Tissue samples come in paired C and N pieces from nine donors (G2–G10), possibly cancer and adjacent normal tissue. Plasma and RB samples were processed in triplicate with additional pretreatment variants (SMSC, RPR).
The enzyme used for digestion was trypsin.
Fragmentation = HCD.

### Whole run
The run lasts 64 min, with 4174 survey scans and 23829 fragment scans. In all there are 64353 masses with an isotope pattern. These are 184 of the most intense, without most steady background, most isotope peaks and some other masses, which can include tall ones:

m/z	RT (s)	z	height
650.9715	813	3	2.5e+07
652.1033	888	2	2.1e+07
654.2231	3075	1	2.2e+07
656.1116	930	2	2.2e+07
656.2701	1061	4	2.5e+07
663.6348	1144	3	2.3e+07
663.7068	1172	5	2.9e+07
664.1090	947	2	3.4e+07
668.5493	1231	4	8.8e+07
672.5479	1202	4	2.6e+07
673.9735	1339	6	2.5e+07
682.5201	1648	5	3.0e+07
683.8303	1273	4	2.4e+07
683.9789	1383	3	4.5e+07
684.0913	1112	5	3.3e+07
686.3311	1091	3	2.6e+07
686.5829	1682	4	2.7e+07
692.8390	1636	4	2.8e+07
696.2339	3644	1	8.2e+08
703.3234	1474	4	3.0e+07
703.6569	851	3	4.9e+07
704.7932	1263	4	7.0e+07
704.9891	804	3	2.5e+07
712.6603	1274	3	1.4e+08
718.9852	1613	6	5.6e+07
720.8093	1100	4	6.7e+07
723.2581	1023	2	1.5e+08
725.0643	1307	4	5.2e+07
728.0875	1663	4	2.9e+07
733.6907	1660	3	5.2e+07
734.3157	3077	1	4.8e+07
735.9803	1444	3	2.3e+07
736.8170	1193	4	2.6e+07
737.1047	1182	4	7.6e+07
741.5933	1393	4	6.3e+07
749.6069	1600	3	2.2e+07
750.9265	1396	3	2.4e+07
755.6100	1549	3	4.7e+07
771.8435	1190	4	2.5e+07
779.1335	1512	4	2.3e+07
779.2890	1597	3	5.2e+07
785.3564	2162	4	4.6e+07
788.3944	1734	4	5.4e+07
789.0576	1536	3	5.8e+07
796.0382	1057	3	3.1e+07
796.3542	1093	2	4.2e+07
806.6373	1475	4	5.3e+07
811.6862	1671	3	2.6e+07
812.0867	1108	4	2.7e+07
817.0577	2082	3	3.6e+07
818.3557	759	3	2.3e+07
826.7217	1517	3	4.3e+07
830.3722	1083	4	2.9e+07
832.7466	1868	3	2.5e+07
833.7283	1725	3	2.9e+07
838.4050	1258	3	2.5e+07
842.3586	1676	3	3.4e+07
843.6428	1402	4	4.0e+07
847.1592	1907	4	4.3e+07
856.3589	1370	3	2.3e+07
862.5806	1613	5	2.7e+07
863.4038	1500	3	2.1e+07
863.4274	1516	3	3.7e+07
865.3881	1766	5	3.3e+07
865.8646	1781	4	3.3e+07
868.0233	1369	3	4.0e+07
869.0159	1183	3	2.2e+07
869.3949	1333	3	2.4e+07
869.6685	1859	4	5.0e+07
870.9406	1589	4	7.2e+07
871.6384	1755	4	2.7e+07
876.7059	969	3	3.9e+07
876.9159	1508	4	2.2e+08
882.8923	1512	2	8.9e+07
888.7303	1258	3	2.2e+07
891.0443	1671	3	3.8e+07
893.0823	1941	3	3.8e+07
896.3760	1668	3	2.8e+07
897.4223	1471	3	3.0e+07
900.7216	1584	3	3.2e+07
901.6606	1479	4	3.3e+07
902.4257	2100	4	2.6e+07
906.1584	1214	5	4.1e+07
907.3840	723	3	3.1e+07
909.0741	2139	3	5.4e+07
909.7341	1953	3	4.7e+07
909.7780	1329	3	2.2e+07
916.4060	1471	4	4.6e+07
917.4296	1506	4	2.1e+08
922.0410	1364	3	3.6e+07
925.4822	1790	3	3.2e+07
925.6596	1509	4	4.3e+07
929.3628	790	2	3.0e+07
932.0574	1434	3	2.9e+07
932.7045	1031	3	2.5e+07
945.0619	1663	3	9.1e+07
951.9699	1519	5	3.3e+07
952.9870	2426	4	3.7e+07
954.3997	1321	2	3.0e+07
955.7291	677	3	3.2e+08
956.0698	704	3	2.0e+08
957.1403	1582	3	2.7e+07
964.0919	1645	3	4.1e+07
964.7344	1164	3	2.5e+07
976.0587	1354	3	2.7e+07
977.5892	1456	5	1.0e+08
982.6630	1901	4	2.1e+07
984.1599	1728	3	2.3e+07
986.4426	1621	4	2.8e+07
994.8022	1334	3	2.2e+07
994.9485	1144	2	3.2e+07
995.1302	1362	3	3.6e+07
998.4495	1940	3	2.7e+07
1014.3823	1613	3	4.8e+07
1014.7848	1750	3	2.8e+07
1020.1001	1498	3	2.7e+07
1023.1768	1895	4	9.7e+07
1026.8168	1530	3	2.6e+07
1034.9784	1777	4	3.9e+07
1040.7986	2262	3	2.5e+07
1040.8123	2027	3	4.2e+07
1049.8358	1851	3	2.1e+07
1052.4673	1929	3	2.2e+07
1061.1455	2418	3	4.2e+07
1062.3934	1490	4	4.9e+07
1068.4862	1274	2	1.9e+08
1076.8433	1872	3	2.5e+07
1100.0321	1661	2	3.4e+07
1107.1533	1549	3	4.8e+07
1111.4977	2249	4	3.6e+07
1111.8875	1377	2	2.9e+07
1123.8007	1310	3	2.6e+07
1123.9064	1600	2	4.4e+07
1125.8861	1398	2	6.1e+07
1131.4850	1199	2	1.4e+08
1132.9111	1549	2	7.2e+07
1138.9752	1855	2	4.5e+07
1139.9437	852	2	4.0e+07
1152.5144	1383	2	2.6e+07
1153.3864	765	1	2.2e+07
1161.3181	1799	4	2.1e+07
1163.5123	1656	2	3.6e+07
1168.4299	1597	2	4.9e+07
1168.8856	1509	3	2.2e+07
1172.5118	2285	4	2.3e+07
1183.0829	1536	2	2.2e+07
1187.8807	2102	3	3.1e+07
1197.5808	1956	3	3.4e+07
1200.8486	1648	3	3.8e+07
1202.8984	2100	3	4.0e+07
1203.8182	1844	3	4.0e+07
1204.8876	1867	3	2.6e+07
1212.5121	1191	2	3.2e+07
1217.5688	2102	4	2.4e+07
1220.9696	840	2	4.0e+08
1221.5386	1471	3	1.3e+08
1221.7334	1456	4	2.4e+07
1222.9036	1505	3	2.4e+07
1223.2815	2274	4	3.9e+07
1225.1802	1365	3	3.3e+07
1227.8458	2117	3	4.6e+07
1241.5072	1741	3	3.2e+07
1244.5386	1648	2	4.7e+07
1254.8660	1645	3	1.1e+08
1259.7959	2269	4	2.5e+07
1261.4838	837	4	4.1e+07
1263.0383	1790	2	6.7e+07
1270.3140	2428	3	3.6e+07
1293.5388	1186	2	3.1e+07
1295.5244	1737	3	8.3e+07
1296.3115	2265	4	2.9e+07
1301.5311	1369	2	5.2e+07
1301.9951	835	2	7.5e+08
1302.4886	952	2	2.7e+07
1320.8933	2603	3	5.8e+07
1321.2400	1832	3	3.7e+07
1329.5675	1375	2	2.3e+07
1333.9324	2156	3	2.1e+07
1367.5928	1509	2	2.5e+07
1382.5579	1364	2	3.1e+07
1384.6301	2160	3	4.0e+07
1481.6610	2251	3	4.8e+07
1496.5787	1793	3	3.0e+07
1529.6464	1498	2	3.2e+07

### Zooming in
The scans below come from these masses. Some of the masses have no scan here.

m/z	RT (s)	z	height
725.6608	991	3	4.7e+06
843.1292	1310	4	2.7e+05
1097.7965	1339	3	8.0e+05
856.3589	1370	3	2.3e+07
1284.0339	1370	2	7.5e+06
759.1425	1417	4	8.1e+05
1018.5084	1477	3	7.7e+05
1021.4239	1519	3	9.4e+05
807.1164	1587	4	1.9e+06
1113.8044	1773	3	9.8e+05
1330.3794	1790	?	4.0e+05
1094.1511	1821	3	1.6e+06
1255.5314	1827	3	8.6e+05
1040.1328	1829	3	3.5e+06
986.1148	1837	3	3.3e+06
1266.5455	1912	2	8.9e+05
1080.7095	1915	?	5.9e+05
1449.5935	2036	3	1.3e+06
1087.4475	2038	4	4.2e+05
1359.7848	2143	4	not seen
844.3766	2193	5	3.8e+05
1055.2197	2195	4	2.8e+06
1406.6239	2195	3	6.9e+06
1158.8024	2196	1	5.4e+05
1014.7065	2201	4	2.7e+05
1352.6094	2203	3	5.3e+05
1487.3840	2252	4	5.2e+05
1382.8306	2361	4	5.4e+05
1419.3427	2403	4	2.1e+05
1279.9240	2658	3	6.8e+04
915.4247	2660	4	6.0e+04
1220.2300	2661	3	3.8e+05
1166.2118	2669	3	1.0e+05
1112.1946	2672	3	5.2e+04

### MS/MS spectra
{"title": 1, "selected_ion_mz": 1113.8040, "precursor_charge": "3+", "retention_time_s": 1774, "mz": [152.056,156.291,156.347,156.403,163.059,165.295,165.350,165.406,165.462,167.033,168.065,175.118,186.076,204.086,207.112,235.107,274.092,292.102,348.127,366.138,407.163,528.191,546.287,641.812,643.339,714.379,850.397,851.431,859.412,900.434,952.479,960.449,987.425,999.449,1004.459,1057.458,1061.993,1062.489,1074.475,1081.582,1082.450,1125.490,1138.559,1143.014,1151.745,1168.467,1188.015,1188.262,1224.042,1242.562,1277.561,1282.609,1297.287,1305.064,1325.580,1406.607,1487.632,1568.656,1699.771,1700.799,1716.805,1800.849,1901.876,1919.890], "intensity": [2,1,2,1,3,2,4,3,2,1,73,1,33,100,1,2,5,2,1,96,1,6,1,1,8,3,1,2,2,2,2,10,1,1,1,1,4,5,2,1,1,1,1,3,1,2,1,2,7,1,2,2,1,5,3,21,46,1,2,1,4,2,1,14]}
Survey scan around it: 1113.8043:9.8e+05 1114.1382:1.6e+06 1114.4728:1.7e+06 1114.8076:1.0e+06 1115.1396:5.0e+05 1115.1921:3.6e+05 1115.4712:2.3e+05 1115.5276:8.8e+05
Candidates: {"SFMVNWTHAPGNVEK with an N-glycan of about 1623 Da, composition not settled": 0.90}
Peak annotations:
* 168.065 = ox HexNAc-2H2O
* 186.076 = ox HexNAc-H2O
* 204.086 = ox HexNAc
* 207.112 = a2
* 235.107 = b2
* 366.138 = ox HexHexNAc
* 528.191 = ox Hex2HexNAc
* 546.287 = y5
* 643.339 = y6
* 714.379 = y7
* 851.431 = y8
* 952.479 = y9
* 960.449 = Y1 2+
* 1057.458 = b9-NH3
* 1061.993 = Y2 2+
* 1062.489 = Y2 2+ M+1
* 1074.475 = b9
* 1138.559 = y10
* 1143.014 = Y3 2+
* 1224.042 = Y4 2+
* 1305.064 = Y5 2+
* 1325.580 = b12-NH3
* 1716.805 = Y0
* 1919.890 = Y1

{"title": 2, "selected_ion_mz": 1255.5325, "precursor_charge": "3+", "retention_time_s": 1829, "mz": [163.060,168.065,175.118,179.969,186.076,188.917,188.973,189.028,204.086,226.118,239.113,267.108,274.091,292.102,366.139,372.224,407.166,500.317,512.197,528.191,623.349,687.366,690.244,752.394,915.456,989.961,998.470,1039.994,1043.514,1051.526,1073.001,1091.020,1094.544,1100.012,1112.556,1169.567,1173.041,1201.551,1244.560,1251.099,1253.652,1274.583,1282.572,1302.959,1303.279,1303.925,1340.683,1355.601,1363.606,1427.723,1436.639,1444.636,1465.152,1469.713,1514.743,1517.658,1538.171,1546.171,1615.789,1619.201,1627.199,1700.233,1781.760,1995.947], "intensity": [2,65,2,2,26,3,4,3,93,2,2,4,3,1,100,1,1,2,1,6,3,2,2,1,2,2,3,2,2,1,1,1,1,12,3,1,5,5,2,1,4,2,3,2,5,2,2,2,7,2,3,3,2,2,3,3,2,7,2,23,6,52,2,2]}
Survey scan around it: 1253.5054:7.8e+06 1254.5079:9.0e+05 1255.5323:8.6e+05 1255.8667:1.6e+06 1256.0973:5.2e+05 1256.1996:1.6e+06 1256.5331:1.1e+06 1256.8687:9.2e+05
Candidates: {"HENTSSSPIQYEFSLTR plus an N-glycan near 1769 Da; its composition is open": 0.90}
Peak annotations:
* 168.065 = ox HexNAc-2H2O
* 175.118 = y1
* 186.076 = ox HexNAc-H2O
* 204.086 = ox HexNAc
* 239.113 = a2
* 267.108 = b2
* 366.139 = ox HexHexNAc
* 372.224 = y3-NH3
* 512.197 = ox HexHexNAcFuc
* 528.191 = ox Hex2HexNAc
* 623.349 = y5
* 752.394 = y6
* 915.456 = y7
* 998.470 = Y0 2+
* 1043.514 = y8
* 1100.012 = Y1 2+
* 1173.041 = Y1+Fuc 2+
* 1201.551 = Y2 2+
* 1244.560 = b11
* 1253.652 = y10
* 1274.583 = Y2+Fuc 2+
* 1282.572 = Y3 2+
* 1340.683 = y11
* 1363.606 = Y4 2+
* 1427.723 = y12
* 1444.636 = Y5 2+
* 1514.743 = y13
* 1615.789 = y14
* 1995.947 = Y0

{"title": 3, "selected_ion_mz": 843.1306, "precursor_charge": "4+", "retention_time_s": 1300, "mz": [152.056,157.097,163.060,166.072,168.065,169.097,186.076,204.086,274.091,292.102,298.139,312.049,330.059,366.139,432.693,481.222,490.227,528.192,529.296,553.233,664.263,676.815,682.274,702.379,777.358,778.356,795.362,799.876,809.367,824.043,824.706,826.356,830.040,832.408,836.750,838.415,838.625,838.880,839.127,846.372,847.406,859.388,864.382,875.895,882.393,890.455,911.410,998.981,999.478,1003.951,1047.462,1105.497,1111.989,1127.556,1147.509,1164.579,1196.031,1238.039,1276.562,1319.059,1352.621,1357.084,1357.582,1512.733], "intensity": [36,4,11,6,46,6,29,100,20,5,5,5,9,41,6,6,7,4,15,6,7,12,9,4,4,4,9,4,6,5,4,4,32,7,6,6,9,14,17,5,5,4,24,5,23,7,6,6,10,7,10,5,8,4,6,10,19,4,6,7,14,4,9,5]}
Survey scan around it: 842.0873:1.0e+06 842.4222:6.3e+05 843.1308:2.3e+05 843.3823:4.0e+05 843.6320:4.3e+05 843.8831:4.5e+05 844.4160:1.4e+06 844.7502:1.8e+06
Candidates: {"EQSHAEISPPAESGQAVEEC[+57.0215]KEEGEEKQEK": 0.90}
Peak annotations:
* 298.139 = PAE internal
* 432.693 = b8-H2O 2+
* 481.222 = b9-H2O 2+
* 490.227 = b9 2+
* 553.233 = b5
* 664.263 = b6-H2O
* 682.274 = b6
* 777.358 = b7-H2O
* 795.362 = b7
* 826.356 = y13 2+
* 830.040 = y22 3+
* 838.625 = precursor-H2O 4+
* 838.880 = precursor-NH3 4+
* 839.127 = precursor-NH3 4+ M+1
* 847.406 = y7
* 864.382 = b8-H2O
* 875.895 = y14 2+
* 882.393 = b8
* 911.410 = y15 2+
* 1003.951 = y17 2+
* 1047.462 = y18 2+
* 1105.497 = y9
* 1111.989 = y19 2+
* 1147.509 = y20 2+
* 1196.031 = y21 2+
* 1276.562 = b12

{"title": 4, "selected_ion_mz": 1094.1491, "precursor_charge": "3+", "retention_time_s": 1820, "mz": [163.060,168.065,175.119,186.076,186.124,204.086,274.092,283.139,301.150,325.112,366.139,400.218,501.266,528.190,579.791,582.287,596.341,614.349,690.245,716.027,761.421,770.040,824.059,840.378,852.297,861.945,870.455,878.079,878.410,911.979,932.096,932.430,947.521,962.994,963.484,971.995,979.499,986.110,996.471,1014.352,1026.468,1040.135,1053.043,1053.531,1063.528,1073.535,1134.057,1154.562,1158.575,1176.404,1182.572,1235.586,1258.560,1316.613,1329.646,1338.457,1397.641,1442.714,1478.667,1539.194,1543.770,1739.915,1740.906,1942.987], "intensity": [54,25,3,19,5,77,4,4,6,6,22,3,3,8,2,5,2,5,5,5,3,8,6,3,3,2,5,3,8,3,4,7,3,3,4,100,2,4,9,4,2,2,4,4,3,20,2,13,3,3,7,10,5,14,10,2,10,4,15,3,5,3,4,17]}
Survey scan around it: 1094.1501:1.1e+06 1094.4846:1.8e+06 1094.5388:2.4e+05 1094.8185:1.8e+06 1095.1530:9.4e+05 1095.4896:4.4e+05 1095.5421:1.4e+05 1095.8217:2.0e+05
Candidates: {"GKDVTIFSVGVYNAN[+1540.5285]R": 0.90}
Peak annotations:
* 168.065 = ox HexNAc-2H2O
* 175.119 = y1
* 186.076 = ox HexNAc-H2O
* 186.124 = b2
* 204.086 = ox HexNAc
* 283.139 = b3-H2O
* 301.150 = b3
* 366.139 = ox HexHexNAc
* 400.218 = b4
* 501.266 = b5
* 528.190 = ox Hex2HexNAc
* 596.341 = b6-H2O
* 614.349 = b6
* 716.027 = Y2 3+
* 761.421 = b7
* 770.040 = Y3 3+
* 824.059 = Y4 3+
* 870.455 = Y0 2+
* 878.079 = Y5 3+
* 878.410 = Y5 3+ M+1
* 947.521 = b9
* 971.995 = Y1 2+
* 979.499 = y9
* 1073.535 = Y2 2+
* 1154.562 = Y3 2+
* 1235.586 = Y4 2+
* 1316.613 = Y5 2+
* 1739.915 = Y0
* 1740.906 = Y0 M+1
* 1942.987 = Y1

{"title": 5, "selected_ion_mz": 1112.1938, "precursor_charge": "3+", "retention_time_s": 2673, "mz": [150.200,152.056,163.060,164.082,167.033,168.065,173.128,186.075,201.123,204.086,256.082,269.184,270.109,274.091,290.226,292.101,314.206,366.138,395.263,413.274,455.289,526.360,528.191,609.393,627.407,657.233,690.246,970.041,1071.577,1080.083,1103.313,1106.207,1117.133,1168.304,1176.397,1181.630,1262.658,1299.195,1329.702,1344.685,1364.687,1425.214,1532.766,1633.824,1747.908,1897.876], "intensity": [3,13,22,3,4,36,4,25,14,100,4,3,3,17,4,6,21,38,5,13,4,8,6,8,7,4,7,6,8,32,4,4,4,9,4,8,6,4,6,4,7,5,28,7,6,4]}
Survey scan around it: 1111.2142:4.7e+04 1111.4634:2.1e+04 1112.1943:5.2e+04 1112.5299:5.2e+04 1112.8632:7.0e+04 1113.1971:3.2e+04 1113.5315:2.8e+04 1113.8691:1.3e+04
Candidates: {"SLLVLTPAGLTQMLNQTR plus an N-glycan near 1378 Da; its composition is open": 0.90}
Peak annotations:
* 168.065 = ox HexNAc-2H2O
* 173.128 = a2
* 186.075 = ox HexNAc-H2O
* 201.123 = b2
* 204.086 = ox HexNAc
* 314.206 = b3
* 366.138 = ox HexHexNAc
* 395.263 = b4-H2O
* 413.274 = b4
* 526.360 = b5
* 528.191 = ox Hex2HexNAc
* 609.393 = b6-H2O
* 627.407 = b6
* 1080.083 = Y1 2+
* 1181.630 = Y2 2+
* 1262.658 = Y3 2+
* 1329.702 = y12

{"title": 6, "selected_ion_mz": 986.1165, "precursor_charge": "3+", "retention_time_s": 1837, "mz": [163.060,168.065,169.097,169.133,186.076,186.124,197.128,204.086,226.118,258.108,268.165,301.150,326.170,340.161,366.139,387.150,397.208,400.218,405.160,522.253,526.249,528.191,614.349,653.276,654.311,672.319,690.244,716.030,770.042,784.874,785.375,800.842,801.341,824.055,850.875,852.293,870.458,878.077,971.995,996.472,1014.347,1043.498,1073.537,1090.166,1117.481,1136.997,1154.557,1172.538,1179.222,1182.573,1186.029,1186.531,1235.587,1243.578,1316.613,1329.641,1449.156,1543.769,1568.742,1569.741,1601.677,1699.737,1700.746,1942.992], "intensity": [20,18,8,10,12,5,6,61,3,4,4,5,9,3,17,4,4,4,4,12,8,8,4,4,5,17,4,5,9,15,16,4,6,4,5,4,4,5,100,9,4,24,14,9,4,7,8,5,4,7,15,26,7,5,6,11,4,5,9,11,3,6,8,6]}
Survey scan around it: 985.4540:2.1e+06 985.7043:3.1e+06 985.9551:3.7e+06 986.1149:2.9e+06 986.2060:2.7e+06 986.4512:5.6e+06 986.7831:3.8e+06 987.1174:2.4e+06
Candidates: {"GKDVTIFSVGVYNAN[+1216.4229]R": 0.90}
Peak annotations:
* 168.065 = ox HexNAc-2H2O
* 169.097 = b2-NH3
* 186.076 = ox HexNAc-H2O
* 186.124 = b2
* 204.086 = ox HexNAc
* 301.150 = b3
* 366.139 = ox HexHexNAc
* 400.218 = b4
* 528.191 = ox Hex2HexNAc
* 614.349 = b6
* 716.030 = Y2 3+
* 770.042 = Y3 3+
* 824.055 = Y4 3+
* 870.458 = Y0 2+
* 878.077 = Y5 3+
* 971.995 = Y1 2+
* 1073.537 = Y2 2+
* 1154.557 = Y3 2+
* 1235.587 = Y4 2+
* 1316.613 = Y5 2+
* 1942.992 = Y1

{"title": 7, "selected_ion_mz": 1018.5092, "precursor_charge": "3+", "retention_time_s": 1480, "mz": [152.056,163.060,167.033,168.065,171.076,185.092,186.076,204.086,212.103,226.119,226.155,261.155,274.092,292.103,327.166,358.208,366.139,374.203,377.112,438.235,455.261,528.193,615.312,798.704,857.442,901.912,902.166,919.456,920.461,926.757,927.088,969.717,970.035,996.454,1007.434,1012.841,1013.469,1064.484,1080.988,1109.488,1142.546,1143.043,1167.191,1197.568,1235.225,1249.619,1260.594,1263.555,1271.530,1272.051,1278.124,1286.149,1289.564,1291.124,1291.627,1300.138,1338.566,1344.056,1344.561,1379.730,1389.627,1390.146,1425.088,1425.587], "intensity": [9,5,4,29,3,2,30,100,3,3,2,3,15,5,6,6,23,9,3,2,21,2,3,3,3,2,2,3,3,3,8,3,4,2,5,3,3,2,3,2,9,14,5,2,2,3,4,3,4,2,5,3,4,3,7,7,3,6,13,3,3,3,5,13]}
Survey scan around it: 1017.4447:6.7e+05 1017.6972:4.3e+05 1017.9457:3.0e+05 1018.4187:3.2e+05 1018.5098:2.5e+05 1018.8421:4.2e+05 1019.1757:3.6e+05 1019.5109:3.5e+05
Candidates: {"SSETSGIARPEEGRPVVSGTGNDITTPPNK": 0.60}
Peak annotations:
* 261.155 = y2
* 358.208 = y3
* 438.235 = y4-NH3
* 455.261 = y4
* 920.461 = b18 2+
* 1012.841 = precursor-NH3 3+
* 1142.546 = b23 2+
* 1143.043 = b23 2+ M+1
* 1197.568 = y12-NH3
* 1249.619 = b25 2+
* 1291.124 = b26-H2O 2+
* 1291.627 = b26-NH3 2+
* 1300.138 = b26 2+

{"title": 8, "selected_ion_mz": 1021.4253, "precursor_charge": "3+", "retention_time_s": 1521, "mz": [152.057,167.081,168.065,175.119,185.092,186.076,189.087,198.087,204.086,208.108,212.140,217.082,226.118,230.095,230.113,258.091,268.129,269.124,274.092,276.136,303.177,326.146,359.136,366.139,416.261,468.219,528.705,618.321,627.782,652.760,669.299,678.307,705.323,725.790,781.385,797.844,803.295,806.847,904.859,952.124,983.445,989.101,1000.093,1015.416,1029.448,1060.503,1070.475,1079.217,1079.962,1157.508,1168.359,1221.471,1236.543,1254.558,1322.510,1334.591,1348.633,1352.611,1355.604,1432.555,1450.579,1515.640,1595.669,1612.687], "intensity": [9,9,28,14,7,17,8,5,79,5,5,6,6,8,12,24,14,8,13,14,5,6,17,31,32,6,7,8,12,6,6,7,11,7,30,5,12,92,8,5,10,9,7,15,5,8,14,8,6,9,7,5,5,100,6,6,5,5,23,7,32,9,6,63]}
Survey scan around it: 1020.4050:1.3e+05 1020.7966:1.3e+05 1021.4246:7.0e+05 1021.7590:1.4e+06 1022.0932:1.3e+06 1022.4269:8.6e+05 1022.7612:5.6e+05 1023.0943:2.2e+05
Candidates: {"M[+15.9949]KS[+79.9663]SSSVTTSETQPC[+57.0215]TPSSSDYSDLQR": 0.30, "M[+15.9949]KSS[+79.9663]SSVTTSETQPC[+57.0215]TPSSSDYSDLQR": 0.25, "M[+15.9949]KSSS[+79.9663]SVTTSETQPC[+57.0215]TPSSSDYSDLQR": 0.25, "M[+15.9949]KSSSS[+79.9663]VTTSETQPC[+57.0215]TPSSSDYSDLQR": 0.15}
The fragments leave the site open.
Peak annotations for the first candidate:
* 167.081 = PS-H2O internal
* 175.119 = y1
* 185.092 = PS internal
* 189.087 = TS internal
* 212.140 = b2-CH4SO
* 217.082 = SE internal
* 226.118 = QP internal
* 230.095 = PC[+57.0215]-CO internal
* 230.113 = TQ internal
* 258.091 = PC[+57.0215] internal
* 276.136 = b2
* 303.177 = y2
* 359.136 = PC[+57.0215]T internal
* 416.261 = y3
* 618.321 = y5
* 627.782 = y11 2+
* 652.760 = b12-H2O 2+
* 669.299 = y12-H2O 2+
* 678.307 = y12 2+
* 705.323 = b7-H3PO4
* 725.790 = b13 2+
* 781.385 = y6
* 797.844 = y14-H2O 2+
* 803.295 = b7
* 806.847 = y14 2+
* 904.859 = b16 2+
* 983.445 = y8
* 1000.093 = precursor-CH4SO 3+
* 1015.416 = precursor-H2O 3+
* 1029.448 = y18 2+
* 1070.475 = y9
* 1079.962 = y19 2+
* 1157.508 = y10
* 1221.471 = b11
* 1236.543 = y11-H2O
* 1254.558 = y11
* 1322.510 = b12
* 1352.611 = b13-H3PO4
* 1355.604 = y12
* 1432.555 = b13-H2O
* 1450.579 = b13
* 1515.640 = y13
* 1595.669 = y14-NH3
* 1612.687 = y14

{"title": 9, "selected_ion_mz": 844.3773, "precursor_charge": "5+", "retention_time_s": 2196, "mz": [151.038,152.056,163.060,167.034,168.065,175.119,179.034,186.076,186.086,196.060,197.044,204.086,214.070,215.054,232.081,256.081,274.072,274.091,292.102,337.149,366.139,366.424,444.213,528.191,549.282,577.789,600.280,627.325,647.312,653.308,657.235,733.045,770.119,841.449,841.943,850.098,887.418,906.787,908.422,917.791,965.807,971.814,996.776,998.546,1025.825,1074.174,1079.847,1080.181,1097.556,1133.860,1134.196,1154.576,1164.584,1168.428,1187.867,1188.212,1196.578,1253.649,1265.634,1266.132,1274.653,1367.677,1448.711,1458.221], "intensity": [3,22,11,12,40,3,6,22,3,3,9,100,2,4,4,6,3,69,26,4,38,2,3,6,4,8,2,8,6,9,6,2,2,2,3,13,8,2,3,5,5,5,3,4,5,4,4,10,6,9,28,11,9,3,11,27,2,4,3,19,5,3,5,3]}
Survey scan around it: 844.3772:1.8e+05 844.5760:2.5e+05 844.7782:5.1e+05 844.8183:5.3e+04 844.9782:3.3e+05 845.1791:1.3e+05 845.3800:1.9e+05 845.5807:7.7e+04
Candidates: {"QPQPN[+1872.6505]VSELVVGPLPHPSYMR": 0.90}
Peak annotations:
* 168.065 = ox HexNAc-2H2O
* 175.119 = y1
* 186.076 = ox HexNAc-H2O
* 204.086 = ox HexNAc
* 274.091 = ox NeuAc-H2O
* 292.102 = ox NeuAc
* 337.149 = b3-NH3
* 366.139 = ox HexHexNAc
* 444.213 = y7 2+
* 528.191 = ox Hex2HexNAc
* 549.282 = y9 2+
* 577.789 = y10 2+
* 627.325 = y11 2+
* 647.312 = b6-NH3
* 653.308 = y5
* 657.235 = ox HexHexNAcNeuAc
* 850.098 = Y1 3+
* 887.418 = y7
* 917.791 = Y2 3+
* 971.814 = Y3 3+
* 1025.825 = Y4 3+
* 1079.847 = Y5 3+
* 1080.181 = Y5 3+ M+1
* 1097.556 = y9
* 1154.576 = y10
* 1253.649 = y11
* 1274.653 = Y1 2+

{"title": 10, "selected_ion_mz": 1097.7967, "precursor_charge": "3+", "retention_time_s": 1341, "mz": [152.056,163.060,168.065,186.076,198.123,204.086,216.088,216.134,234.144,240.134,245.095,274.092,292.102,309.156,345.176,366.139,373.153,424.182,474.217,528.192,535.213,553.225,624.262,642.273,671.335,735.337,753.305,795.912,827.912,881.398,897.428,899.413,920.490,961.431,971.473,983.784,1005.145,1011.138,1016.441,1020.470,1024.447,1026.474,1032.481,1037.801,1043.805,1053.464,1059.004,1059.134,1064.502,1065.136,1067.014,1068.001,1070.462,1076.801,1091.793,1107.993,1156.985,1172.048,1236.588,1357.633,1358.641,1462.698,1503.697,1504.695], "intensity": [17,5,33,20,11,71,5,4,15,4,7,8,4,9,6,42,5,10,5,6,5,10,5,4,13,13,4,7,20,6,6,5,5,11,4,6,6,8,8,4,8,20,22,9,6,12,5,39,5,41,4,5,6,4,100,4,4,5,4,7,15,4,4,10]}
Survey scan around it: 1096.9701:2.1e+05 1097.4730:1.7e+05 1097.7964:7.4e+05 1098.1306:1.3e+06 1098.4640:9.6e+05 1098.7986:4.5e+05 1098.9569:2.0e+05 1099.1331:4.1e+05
Candidates: unidentified

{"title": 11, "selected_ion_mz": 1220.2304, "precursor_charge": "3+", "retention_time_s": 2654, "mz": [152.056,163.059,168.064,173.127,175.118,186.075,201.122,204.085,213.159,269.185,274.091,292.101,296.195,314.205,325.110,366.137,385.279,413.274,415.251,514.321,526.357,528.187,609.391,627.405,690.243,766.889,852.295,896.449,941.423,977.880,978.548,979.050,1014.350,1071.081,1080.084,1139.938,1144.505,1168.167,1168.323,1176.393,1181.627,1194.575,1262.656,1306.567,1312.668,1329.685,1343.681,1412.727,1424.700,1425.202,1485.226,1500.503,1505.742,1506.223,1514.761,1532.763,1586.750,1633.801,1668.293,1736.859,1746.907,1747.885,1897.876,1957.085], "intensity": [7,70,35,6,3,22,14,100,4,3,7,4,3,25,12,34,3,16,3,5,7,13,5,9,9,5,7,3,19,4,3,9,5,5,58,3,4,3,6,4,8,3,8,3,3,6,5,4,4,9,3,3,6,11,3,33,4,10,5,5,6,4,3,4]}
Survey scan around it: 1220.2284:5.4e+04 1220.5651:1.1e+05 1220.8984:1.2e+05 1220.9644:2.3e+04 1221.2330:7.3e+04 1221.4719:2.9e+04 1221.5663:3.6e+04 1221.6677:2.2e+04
Candidates: {"SLLVLTPAGLTQMLNQTR, glycosylated (about 1703 Da of glycan, composition uncertain)": 0.90}
Peak annotations:
* 168.064 = ox HexNAc-2H2O
* 173.127 = a2
* 175.118 = y1
* 186.075 = ox HexNAc-H2O
* 201.122 = b2
* 204.085 = ox HexNAc
* 213.159 = LV internal
* 296.195 = b3-H2O
* 314.205 = b3
* 366.137 = ox HexHexNAc
* 385.279 = a4
* 413.274 = b4
* 526.357 = b5
* 528.187 = ox Hex2HexNAc
* 609.391 = b6-H2O
* 627.405 = b6
* 978.548 = Y0 2+
* 1080.084 = Y1 2+
* 1181.627 = Y2 2+
* 1262.656 = Y3 2+
* 1312.668 = y12-NH3
* 1329.685 = y12
* 1343.681 = Y4 2+
* 1412.727 = y13-H2O
* 1424.700 = Y5 2+
* 1425.202 = Y5 2+ M+1

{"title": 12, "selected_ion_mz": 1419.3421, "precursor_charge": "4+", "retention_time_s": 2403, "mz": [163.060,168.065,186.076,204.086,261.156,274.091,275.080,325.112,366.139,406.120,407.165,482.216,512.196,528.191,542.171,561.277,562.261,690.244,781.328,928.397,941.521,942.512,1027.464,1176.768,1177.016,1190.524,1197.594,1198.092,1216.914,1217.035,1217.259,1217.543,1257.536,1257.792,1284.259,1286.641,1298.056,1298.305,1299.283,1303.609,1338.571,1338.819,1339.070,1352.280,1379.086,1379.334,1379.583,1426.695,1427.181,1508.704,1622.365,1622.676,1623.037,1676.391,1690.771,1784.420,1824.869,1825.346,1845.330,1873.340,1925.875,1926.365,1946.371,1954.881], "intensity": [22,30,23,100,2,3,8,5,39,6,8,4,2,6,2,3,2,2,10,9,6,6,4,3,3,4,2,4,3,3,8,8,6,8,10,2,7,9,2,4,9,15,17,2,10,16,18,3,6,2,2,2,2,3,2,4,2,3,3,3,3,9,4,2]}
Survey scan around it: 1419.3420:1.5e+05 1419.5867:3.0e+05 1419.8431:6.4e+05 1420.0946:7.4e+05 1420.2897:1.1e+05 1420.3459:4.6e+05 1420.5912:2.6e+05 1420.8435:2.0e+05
Candidates: none found

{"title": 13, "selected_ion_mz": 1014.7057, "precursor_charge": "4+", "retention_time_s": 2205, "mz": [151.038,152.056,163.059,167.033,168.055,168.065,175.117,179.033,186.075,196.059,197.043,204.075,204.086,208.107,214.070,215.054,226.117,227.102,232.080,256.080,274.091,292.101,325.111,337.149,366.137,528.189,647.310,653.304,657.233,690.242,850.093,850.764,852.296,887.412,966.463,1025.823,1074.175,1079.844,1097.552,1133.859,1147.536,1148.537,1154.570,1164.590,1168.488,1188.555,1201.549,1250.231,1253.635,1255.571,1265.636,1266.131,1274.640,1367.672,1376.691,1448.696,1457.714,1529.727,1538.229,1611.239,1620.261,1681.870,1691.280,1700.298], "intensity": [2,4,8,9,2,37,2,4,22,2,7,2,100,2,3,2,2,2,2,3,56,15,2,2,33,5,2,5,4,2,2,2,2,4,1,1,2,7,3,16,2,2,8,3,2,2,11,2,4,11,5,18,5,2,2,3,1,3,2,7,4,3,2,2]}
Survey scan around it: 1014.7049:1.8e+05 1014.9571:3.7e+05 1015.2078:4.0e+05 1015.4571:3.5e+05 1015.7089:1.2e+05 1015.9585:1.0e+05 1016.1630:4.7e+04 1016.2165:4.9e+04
Candidates: {"QPQPNVSELVVGPLPHPSYMR plus an N-glycan near 1711 Da; its composition is open": 0.90}
Peak annotations:
* 168.065 = ox HexNAc-2H2O
* 175.117 = y1
* 186.075 = ox HexNAc-H2O
* 204.086 = ox HexNAc
* 208.107 = b2-H2O
* 226.117 = b2
* 274.091 = ox NeuAc-H2O
* 292.101 = ox NeuAc
* 337.149 = b3-NH3
* 366.137 = ox HexHexNAc
* 528.189 = ox Hex2HexNAc
* 647.310 = b6-NH3
* 653.304 = y5
* 657.233 = ox HexHexNAcNeuAc
* 850.093 = Y1 3+
* 887.412 = y7
* 1025.823 = Y4 3+
* 1079.844 = Y5 3+
* 1097.552 = y9
* 1154.570 = y10
* 1253.635 = y11
* 1274.640 = Y1 2+
* 1538.229 = Y4 2+
* 1681.870 = y15

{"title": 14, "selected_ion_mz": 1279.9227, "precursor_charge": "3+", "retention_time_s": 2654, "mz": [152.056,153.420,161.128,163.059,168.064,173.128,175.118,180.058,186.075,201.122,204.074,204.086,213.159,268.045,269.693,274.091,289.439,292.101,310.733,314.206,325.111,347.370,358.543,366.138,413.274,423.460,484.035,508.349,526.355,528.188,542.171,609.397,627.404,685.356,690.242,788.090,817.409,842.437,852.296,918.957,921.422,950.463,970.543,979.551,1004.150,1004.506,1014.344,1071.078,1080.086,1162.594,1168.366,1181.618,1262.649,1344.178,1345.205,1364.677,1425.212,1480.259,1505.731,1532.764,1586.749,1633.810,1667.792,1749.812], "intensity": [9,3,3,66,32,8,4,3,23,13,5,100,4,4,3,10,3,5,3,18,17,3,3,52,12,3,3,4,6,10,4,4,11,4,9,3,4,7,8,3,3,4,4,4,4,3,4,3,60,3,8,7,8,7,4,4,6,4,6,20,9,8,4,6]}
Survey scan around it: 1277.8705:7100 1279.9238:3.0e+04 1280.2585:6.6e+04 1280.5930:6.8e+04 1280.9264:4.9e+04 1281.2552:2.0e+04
Candidates: {"SLLVLTPAGLTQMLNQTR carrying about 1882 Da of N-glycan of unsettled composition": 0.90}
Peak annotations:
* 168.064 = ox HexNAc-2H2O
* 173.128 = a2
* 175.118 = y1
* 186.075 = ox HexNAc-H2O
* 201.122 = b2
* 204.086 = ox HexNAc
* 213.159 = LV internal
* 274.091 = ox NeuAc-H2O
* 292.101 = ox NeuAc
* 314.206 = b3
* 366.138 = ox HexHexNAc
* 413.274 = b4
* 508.349 = b5-H2O
* 526.355 = b5
* 528.188 = ox Hex2HexNAc
* 609.397 = b6-H2O
* 627.404 = b6
* 788.090 = Y2 3+
* 1080.086 = Y1 2+
* 1181.618 = Y2 2+
* 1262.649 = Y3 2+

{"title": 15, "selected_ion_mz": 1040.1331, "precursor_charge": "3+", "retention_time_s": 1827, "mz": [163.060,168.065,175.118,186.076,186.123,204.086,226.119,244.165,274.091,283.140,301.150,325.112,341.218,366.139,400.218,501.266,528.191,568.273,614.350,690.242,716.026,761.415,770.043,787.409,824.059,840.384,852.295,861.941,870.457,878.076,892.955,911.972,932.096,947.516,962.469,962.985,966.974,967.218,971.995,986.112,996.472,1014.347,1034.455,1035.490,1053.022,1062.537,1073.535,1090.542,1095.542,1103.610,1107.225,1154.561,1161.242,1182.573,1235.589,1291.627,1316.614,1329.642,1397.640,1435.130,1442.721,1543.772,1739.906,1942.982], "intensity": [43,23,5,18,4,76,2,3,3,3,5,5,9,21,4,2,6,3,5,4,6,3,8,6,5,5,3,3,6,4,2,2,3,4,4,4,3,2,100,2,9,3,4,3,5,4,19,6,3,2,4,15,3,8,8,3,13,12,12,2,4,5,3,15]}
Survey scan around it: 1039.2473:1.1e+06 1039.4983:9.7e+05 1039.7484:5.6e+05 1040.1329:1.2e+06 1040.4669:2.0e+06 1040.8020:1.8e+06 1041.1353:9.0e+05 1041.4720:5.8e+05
Candidates: {"GKDVTIFSVGVYNANR, glycosylated (about 1378 Da of glycan, composition uncertain)": 0.90}
Peak annotations:
* 168.065 = ox HexNAc-2H2O
* 175.118 = y1
* 186.076 = ox HexNAc-H2O
* 186.123 = b2
* 204.086 = ox HexNAc
* 283.140 = b3-H2O
* 301.150 = b3
* 366.139 = ox HexHexNAc
* 400.218 = b4
* 501.266 = b5
* 528.191 = ox Hex2HexNAc
* 614.350 = b6
* 716.026 = Y2 3+
* 761.415 = b7
* 770.043 = Y3 3+
* 824.059 = Y4 3+
* 870.457 = Y0 2+
* 878.076 = Y5 3+
* 947.516 = b9
* 962.469 = y9-NH3
* 971.995 = Y1 2+
* 1073.535 = Y2 2+
* 1103.610 = b11
* 1154.561 = Y3 2+
* 1235.589 = Y4 2+
* 1316.614 = Y5 2+
* 1739.906 = Y0
* 1942.982 = Y1

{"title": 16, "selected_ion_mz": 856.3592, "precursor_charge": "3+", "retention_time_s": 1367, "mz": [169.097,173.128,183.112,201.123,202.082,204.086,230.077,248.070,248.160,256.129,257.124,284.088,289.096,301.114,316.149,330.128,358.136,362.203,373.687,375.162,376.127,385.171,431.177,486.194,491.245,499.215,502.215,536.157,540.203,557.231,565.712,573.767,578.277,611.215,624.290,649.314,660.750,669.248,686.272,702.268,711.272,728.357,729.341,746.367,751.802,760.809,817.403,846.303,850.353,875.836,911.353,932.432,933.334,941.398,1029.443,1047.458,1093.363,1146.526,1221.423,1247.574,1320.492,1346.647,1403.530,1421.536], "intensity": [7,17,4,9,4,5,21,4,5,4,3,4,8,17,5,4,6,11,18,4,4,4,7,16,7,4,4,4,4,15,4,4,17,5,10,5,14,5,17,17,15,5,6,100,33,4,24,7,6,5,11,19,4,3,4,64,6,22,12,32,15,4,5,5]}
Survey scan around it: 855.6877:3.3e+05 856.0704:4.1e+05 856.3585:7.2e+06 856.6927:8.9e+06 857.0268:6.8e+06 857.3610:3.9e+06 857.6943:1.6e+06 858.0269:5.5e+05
Candidates: {"NDAGQAEC[+57.0215]SC[+57.0215]QVTVDDAPASENTK": 0.99}
Peak annotations:
* 169.097 = AP internal
* 173.128 = VT-CO internal
* 183.112 = VT-H2O internal
* 201.123 = VT internal
* 202.082 = a2
* 230.077 = b2
* 248.070 = C[+57.0215]S internal
* 248.160 = y2
* 256.129 = PAS internal
* 257.124 = AGQ internal
* 284.088 = b3-NH3
* 289.096 = C[+57.0215]Q internal
* 301.114 = b3
* 316.149 = TVD internal
* 330.128 = VDD internal
* 358.136 = b4
* 362.203 = y3
* 373.687 = y7 2+
* 376.127 = SC[+57.0215]Q internal
* 385.171 = PASE internal
* 431.177 = TVDD internal
* 486.194 = b5
* 491.245 = y4
* 499.215 = PASEN internal
* 536.157 = C[+57.0215]SC[+57.0215]Q internal
* 540.203 = b6-NH3
* 557.231 = b6
* 573.767 = y11 2+
* 578.277 = y5
* 624.290 = y12 2+
* 649.314 = y6
* 669.248 = b7-NH3
* 686.272 = b7
* 728.357 = y7-H2O
* 729.341 = y7-NH3
* 746.367 = y7
* 817.403 = y8
* 846.303 = b8
* 850.353 = precursor-H2O 3+
* 932.432 = y9
* 933.334 = b9
* 941.398 = y17 2+
* 1029.443 = y10-H2O
* 1047.458 = y10
* 1093.363 = b10
* 1146.526 = y11
* 1221.423 = b11
* 1247.574 = y12
* 1320.492 = b12
* 1346.647 = y13
* 1403.530 = b13-H2O
* 1421.536 = b13

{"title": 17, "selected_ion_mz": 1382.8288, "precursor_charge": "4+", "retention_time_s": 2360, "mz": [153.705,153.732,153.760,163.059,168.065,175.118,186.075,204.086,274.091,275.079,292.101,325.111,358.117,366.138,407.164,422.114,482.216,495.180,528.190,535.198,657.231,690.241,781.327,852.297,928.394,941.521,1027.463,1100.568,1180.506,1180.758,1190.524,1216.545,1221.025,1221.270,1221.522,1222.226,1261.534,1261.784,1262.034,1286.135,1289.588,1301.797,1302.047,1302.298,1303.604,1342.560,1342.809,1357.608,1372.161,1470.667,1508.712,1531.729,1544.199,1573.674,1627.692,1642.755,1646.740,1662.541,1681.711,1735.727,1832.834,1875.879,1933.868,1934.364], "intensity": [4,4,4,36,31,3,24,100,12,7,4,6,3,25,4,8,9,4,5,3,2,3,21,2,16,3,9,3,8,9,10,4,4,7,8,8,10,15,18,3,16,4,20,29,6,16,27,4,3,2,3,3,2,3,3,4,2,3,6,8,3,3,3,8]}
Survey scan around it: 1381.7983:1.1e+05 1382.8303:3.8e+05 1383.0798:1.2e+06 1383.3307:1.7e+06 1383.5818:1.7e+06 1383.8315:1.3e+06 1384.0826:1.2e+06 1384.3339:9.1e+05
Candidates: no confident match

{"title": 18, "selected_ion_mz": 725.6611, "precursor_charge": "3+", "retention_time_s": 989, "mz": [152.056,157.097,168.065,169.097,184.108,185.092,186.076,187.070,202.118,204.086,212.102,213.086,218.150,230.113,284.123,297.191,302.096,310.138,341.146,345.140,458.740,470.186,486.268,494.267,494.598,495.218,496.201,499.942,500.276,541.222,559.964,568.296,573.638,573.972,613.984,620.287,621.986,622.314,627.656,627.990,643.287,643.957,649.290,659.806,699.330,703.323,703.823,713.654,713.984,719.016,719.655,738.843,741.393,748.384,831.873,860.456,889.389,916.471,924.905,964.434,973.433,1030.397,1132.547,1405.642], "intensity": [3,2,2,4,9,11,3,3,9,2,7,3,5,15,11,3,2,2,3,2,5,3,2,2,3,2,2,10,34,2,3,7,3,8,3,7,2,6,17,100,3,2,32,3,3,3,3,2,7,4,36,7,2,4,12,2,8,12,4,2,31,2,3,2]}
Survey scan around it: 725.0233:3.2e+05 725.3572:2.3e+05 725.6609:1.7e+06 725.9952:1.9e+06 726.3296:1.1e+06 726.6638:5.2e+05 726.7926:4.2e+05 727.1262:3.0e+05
Candidates: {"QTPADGEASGESEPAKGSEEAK": 0.99}
Peak annotations:
* 202.118 = a2
* 212.102 = b2-H2O
* 213.086 = b2-NH3
* 218.150 = y2
* 230.113 = b2
* 284.123 = PAD internal
* 297.191 = PAK internal
* 302.096 = DGE internal
* 310.138 = b3-NH3
* 341.146 = PADG internal
* 345.140 = GEAS internal
* 458.740 = y9 2+
* 470.186 = PADGE internal
* 495.218 = b5-H2O
* 496.201 = b5-NH3
* 541.222 = PADGEA internal
* 620.287 = y6
* 649.290 = y20 3+
* 659.806 = y13 2+
* 703.323 = y14 2+
* 703.823 = y14 2+ M+1
* 719.655 = precursor-H2O 3+
* 738.843 = y15 2+
* 748.384 = y7
* 831.873 = y17 2+
* 889.389 = y18 2+
* 916.471 = y9
* 924.905 = y19 2+
* 964.434 = y20-H2O 2+
* 973.433 = y20 2+
* 1132.547 = y11
* 1405.642 = y14

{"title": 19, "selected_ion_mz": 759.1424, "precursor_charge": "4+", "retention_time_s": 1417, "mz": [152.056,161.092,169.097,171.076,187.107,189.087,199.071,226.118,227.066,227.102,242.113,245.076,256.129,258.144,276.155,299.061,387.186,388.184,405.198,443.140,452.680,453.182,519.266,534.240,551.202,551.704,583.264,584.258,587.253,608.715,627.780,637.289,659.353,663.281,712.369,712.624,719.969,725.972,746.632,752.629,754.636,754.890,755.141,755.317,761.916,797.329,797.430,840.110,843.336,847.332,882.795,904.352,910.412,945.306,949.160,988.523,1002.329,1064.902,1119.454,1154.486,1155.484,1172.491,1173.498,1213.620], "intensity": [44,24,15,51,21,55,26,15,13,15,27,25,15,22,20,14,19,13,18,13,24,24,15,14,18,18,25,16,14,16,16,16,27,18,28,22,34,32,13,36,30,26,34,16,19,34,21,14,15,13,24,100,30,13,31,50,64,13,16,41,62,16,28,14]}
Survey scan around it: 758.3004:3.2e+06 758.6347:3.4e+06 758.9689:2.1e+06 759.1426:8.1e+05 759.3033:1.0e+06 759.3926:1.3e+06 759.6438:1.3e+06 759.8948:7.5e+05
Candidates: {"STAQQELDGKPASPTPVIVASHTANKEEK": 0.90}
Peak annotations:
* 161.092 = a2
* 171.076 = b2-H2O
* 189.087 = b2
* 242.113 = b3-H2O
* 256.129 = PAS internal
* 258.144 = y2-H2O
* 276.155 = y2
* 387.186 = y3-H2O
* 388.184 = b4
* 405.198 = y3
* 659.353 = y19 3+
* 754.636 = precursor-H2O 4+
* 754.890 = precursor-NH3 4+
* 755.141 = precursor-NH3 4+ M+1
* 761.916 = y14 2+
* 840.110 = y24 3+
* 882.795 = y25 3+
* 949.160 = y27 3+
* 988.523 = y19 2+
* 1213.620 = y11

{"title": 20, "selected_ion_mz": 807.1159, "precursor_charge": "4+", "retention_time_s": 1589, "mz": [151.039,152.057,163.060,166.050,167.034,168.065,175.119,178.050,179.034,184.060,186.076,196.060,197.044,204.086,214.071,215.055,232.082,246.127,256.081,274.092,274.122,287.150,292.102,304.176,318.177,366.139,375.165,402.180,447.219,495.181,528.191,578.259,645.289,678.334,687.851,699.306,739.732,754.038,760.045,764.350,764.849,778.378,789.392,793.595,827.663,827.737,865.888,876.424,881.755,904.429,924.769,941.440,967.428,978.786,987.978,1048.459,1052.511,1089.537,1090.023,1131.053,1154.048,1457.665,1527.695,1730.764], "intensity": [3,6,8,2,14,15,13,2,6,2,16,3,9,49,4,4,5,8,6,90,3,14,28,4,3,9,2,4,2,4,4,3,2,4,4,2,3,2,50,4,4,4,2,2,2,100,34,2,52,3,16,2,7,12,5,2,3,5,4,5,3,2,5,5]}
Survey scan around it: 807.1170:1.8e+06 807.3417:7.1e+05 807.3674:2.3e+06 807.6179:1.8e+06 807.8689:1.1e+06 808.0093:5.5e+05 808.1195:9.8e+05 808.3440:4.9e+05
Candidates: unidentified

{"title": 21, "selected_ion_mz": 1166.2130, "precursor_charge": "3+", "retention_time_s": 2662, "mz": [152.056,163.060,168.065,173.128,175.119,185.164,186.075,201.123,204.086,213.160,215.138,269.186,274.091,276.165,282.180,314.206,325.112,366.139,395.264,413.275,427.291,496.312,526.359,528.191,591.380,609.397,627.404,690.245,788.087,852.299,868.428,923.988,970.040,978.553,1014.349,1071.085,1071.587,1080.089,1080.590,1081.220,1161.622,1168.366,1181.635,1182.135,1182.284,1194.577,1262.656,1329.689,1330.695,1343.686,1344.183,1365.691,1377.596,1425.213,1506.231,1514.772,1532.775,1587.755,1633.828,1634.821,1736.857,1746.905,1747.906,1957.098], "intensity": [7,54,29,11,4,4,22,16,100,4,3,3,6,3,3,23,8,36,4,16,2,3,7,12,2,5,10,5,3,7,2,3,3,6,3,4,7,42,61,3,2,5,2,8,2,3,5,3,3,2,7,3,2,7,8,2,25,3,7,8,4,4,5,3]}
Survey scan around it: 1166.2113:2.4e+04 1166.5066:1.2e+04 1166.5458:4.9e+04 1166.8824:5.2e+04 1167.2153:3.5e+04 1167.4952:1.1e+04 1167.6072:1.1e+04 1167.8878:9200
Candidates: {"SLLVLTPAGLTQMLN[+1540.5285]QTR": 0.90}
Peak annotations:
* 168.065 = ox HexNAc-2H2O
* 173.128 = a2
* 175.119 = y1
* 185.164 = LV-CO internal
* 186.075 = ox HexNAc-H2O
* 201.123 = b2
* 204.086 = ox HexNAc
* 213.160 = LV internal
* 215.138 = LT internal
* 276.165 = y2
* 314.206 = b3
* 366.139 = ox HexHexNAc
* 395.264 = b4-H2O
* 413.275 = b4
* 427.291 = LVLT internal
* 526.359 = b5
* 528.191 = ox Hex2HexNAc
* 609.397 = b6-H2O
* 627.404 = b6
* 788.087 = Y2 3+
* 978.553 = Y0 2+
* 1080.089 = Y1 2+
* 1080.590 = Y1 2+ M+1
* 1181.635 = Y2 2+
* 1262.656 = Y3 2+
* 1329.689 = y12
* 1330.695 = y12 M+1
* 1343.686 = Y4 2+
* 1344.183 = Y4 2+ M+1

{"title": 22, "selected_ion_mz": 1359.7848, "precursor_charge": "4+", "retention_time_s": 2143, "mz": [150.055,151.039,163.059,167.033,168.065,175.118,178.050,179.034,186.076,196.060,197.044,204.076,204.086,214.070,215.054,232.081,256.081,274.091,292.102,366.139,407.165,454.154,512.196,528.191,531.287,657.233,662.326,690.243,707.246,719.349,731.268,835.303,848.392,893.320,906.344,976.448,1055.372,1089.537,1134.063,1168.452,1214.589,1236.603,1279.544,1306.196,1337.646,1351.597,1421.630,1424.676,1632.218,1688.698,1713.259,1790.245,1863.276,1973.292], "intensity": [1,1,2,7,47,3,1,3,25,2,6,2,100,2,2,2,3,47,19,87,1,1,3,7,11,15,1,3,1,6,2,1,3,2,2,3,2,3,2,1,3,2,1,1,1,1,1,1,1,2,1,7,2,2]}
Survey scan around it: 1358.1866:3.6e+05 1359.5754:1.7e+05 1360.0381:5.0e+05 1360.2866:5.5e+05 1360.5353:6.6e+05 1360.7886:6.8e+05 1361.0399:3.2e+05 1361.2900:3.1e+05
Candidates: {"SC[+57.0215]GEC[+57.0215]IQAGPNC[+57.0215]GWC[+57.0215]TN[+2059.7349]STFLQEGMPTSAR": 0.90}
Peak annotations:
* 168.065 = ox HexNAc-2H2O
* 175.118 = y1
* 186.076 = ox HexNAc-H2O
* 204.086 = ox HexNAc
* 274.091 = ox NeuAc-H2O
* 292.102 = ox NeuAc
* 366.139 = ox HexHexNAc
* 512.196 = ox HexHexNAcFuc
* 528.191 = ox Hex2HexNAc
* 531.287 = y5
* 657.233 = ox HexHexNAcNeuAc
* 662.326 = y6
* 707.246 = b6
* 719.349 = y7
* 835.303 = b7
* 848.392 = y8
* 906.344 = b8
* 976.448 = y9
* 1089.537 = y10
* 1236.603 = y11
* 1337.646 = y12
* 1424.676 = y13
* 1688.698 = Y0 2+
* 1790.245 = Y1 2+
* 1863.276 = Y1+Fuc 2+

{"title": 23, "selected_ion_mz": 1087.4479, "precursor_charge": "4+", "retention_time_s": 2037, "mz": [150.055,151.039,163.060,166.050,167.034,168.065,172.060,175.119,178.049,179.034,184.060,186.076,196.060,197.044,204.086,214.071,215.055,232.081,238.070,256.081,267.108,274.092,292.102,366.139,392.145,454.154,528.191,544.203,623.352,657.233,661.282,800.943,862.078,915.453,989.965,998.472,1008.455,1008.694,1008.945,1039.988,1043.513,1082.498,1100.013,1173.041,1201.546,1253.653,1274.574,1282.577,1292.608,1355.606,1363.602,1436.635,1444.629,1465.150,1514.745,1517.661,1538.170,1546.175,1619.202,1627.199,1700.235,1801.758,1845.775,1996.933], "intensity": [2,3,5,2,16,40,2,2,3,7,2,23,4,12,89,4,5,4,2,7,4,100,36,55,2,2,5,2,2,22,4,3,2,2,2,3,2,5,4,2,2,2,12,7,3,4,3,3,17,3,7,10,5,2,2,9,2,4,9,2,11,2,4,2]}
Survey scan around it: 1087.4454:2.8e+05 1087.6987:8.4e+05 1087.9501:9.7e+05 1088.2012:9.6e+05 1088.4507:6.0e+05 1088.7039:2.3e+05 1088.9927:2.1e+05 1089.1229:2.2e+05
Candidates: {"HEN[+2350.8304]TSSSPIQYEFSLTR": 0.90}
Peak annotations:
* 168.065 = ox HexNAc-2H2O
* 175.119 = y1
* 186.076 = ox HexNAc-H2O
* 204.086 = ox HexNAc
* 267.108 = b2
* 274.092 = ox NeuAc-H2O
* 292.102 = ox NeuAc
* 366.139 = ox HexHexNAc
* 528.191 = ox Hex2HexNAc
* 623.352 = y5
* 657.233 = ox HexHexNAcNeuAc
* 915.453 = y7
* 998.472 = Y0 2+
* 1043.513 = y8
* 1100.013 = Y1 2+
* 1173.041 = Y1+Fuc 2+
* 1201.546 = Y2 2+
* 1253.653 = y10
* 1274.574 = Y2+Fuc 2+
* 1282.577 = Y3 2+
* 1363.602 = Y4 2+
* 1444.629 = Y5 2+
* 1514.745 = y13

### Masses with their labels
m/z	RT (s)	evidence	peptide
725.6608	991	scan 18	QTPADGEASGESEPAKGSEEAK
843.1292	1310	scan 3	EQSHAEISPPAESGQAVEEC[+57.0215]KEEGEEKQEK
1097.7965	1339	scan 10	no label
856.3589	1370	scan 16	NDAGQAEC[+57.0215]SC[+57.0215]QVTVDDAPASENTK
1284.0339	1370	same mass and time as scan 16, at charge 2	NDAGQAEC[+57.0215]SC[+57.0215]QVTVDDAPASENTK
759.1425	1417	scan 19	STAQQELDGKPASPTPVIVASHTANKEEK
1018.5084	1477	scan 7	SSETSGIARPEEGRPVVSGTGNDITTPPNK (uncertain)
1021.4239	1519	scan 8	M[+15.9949]KS[+79.9663]SSSVTTSETQPC[+57.0215]TPSSSDYSDLQR (site uncertain)
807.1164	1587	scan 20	no label
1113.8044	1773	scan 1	SFMVNWTHAPGNVEK, glycosylated (about 1623 Da of glycan, composition uncertain)
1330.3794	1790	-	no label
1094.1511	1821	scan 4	GKDVTIFSVGVYNAN[+1540.5285]R
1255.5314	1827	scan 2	HENTSSSPIQYEFSLTR carrying about 1769 Da of N-glycan of unsettled composition
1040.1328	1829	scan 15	GKDVTIFSVGVYNANR with an N-glycan of about 1378 Da, composition not settled
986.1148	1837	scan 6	GKDVTIFSVGVYNAN[+1216.4229]R
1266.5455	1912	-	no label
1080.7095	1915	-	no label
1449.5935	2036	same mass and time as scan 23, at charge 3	HEN[+2350.8304]TSSSPIQYEFSLTR
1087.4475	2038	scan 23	HEN[+2350.8304]TSSSPIQYEFSLTR
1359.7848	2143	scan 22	SC[+57.0215]GEC[+57.0215]IQAGPNC[+57.0215]GWC[+57.0215]TN[+2059.7349]STFLQEGMPTSAR
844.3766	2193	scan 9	QPQPN[+1872.6505]VSELVVGPLPHPSYMR
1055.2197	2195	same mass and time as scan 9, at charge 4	QPQPN[+1872.6505]VSELVVGPLPHPSYMR
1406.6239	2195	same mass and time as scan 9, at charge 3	QPQPN[+1872.6505]VSELVVGPLPHPSYMR
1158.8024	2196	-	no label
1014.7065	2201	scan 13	QPQPNVSELVVGPLPHPSYMR with an N-glycan of about 1711 Da, composition not settled
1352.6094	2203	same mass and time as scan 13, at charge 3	QPQPNVSELVVGPLPHPSYMR carrying about 1711 Da of N-glycan of unsettled composition
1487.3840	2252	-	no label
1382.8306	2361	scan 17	no label
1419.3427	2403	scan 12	no label
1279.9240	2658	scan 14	SLLVLTPAGLTQMLNQTR, glycosylated (about 1882 Da of glycan, composition uncertain)
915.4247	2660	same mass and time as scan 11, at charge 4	SLLVLTPAGLTQMLNQTR carrying about 1703 Da of N-glycan of unsettled composition
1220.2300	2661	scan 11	SLLVLTPAGLTQMLNQTR plus an N-glycan near 1703 Da; its composition is open
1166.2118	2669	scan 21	SLLVLTPAGLTQMLN[+1540.5285]QTR
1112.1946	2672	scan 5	SLLVLTPAGLTQMLNQTR plus an N-glycan near 1378 Da; its composition is open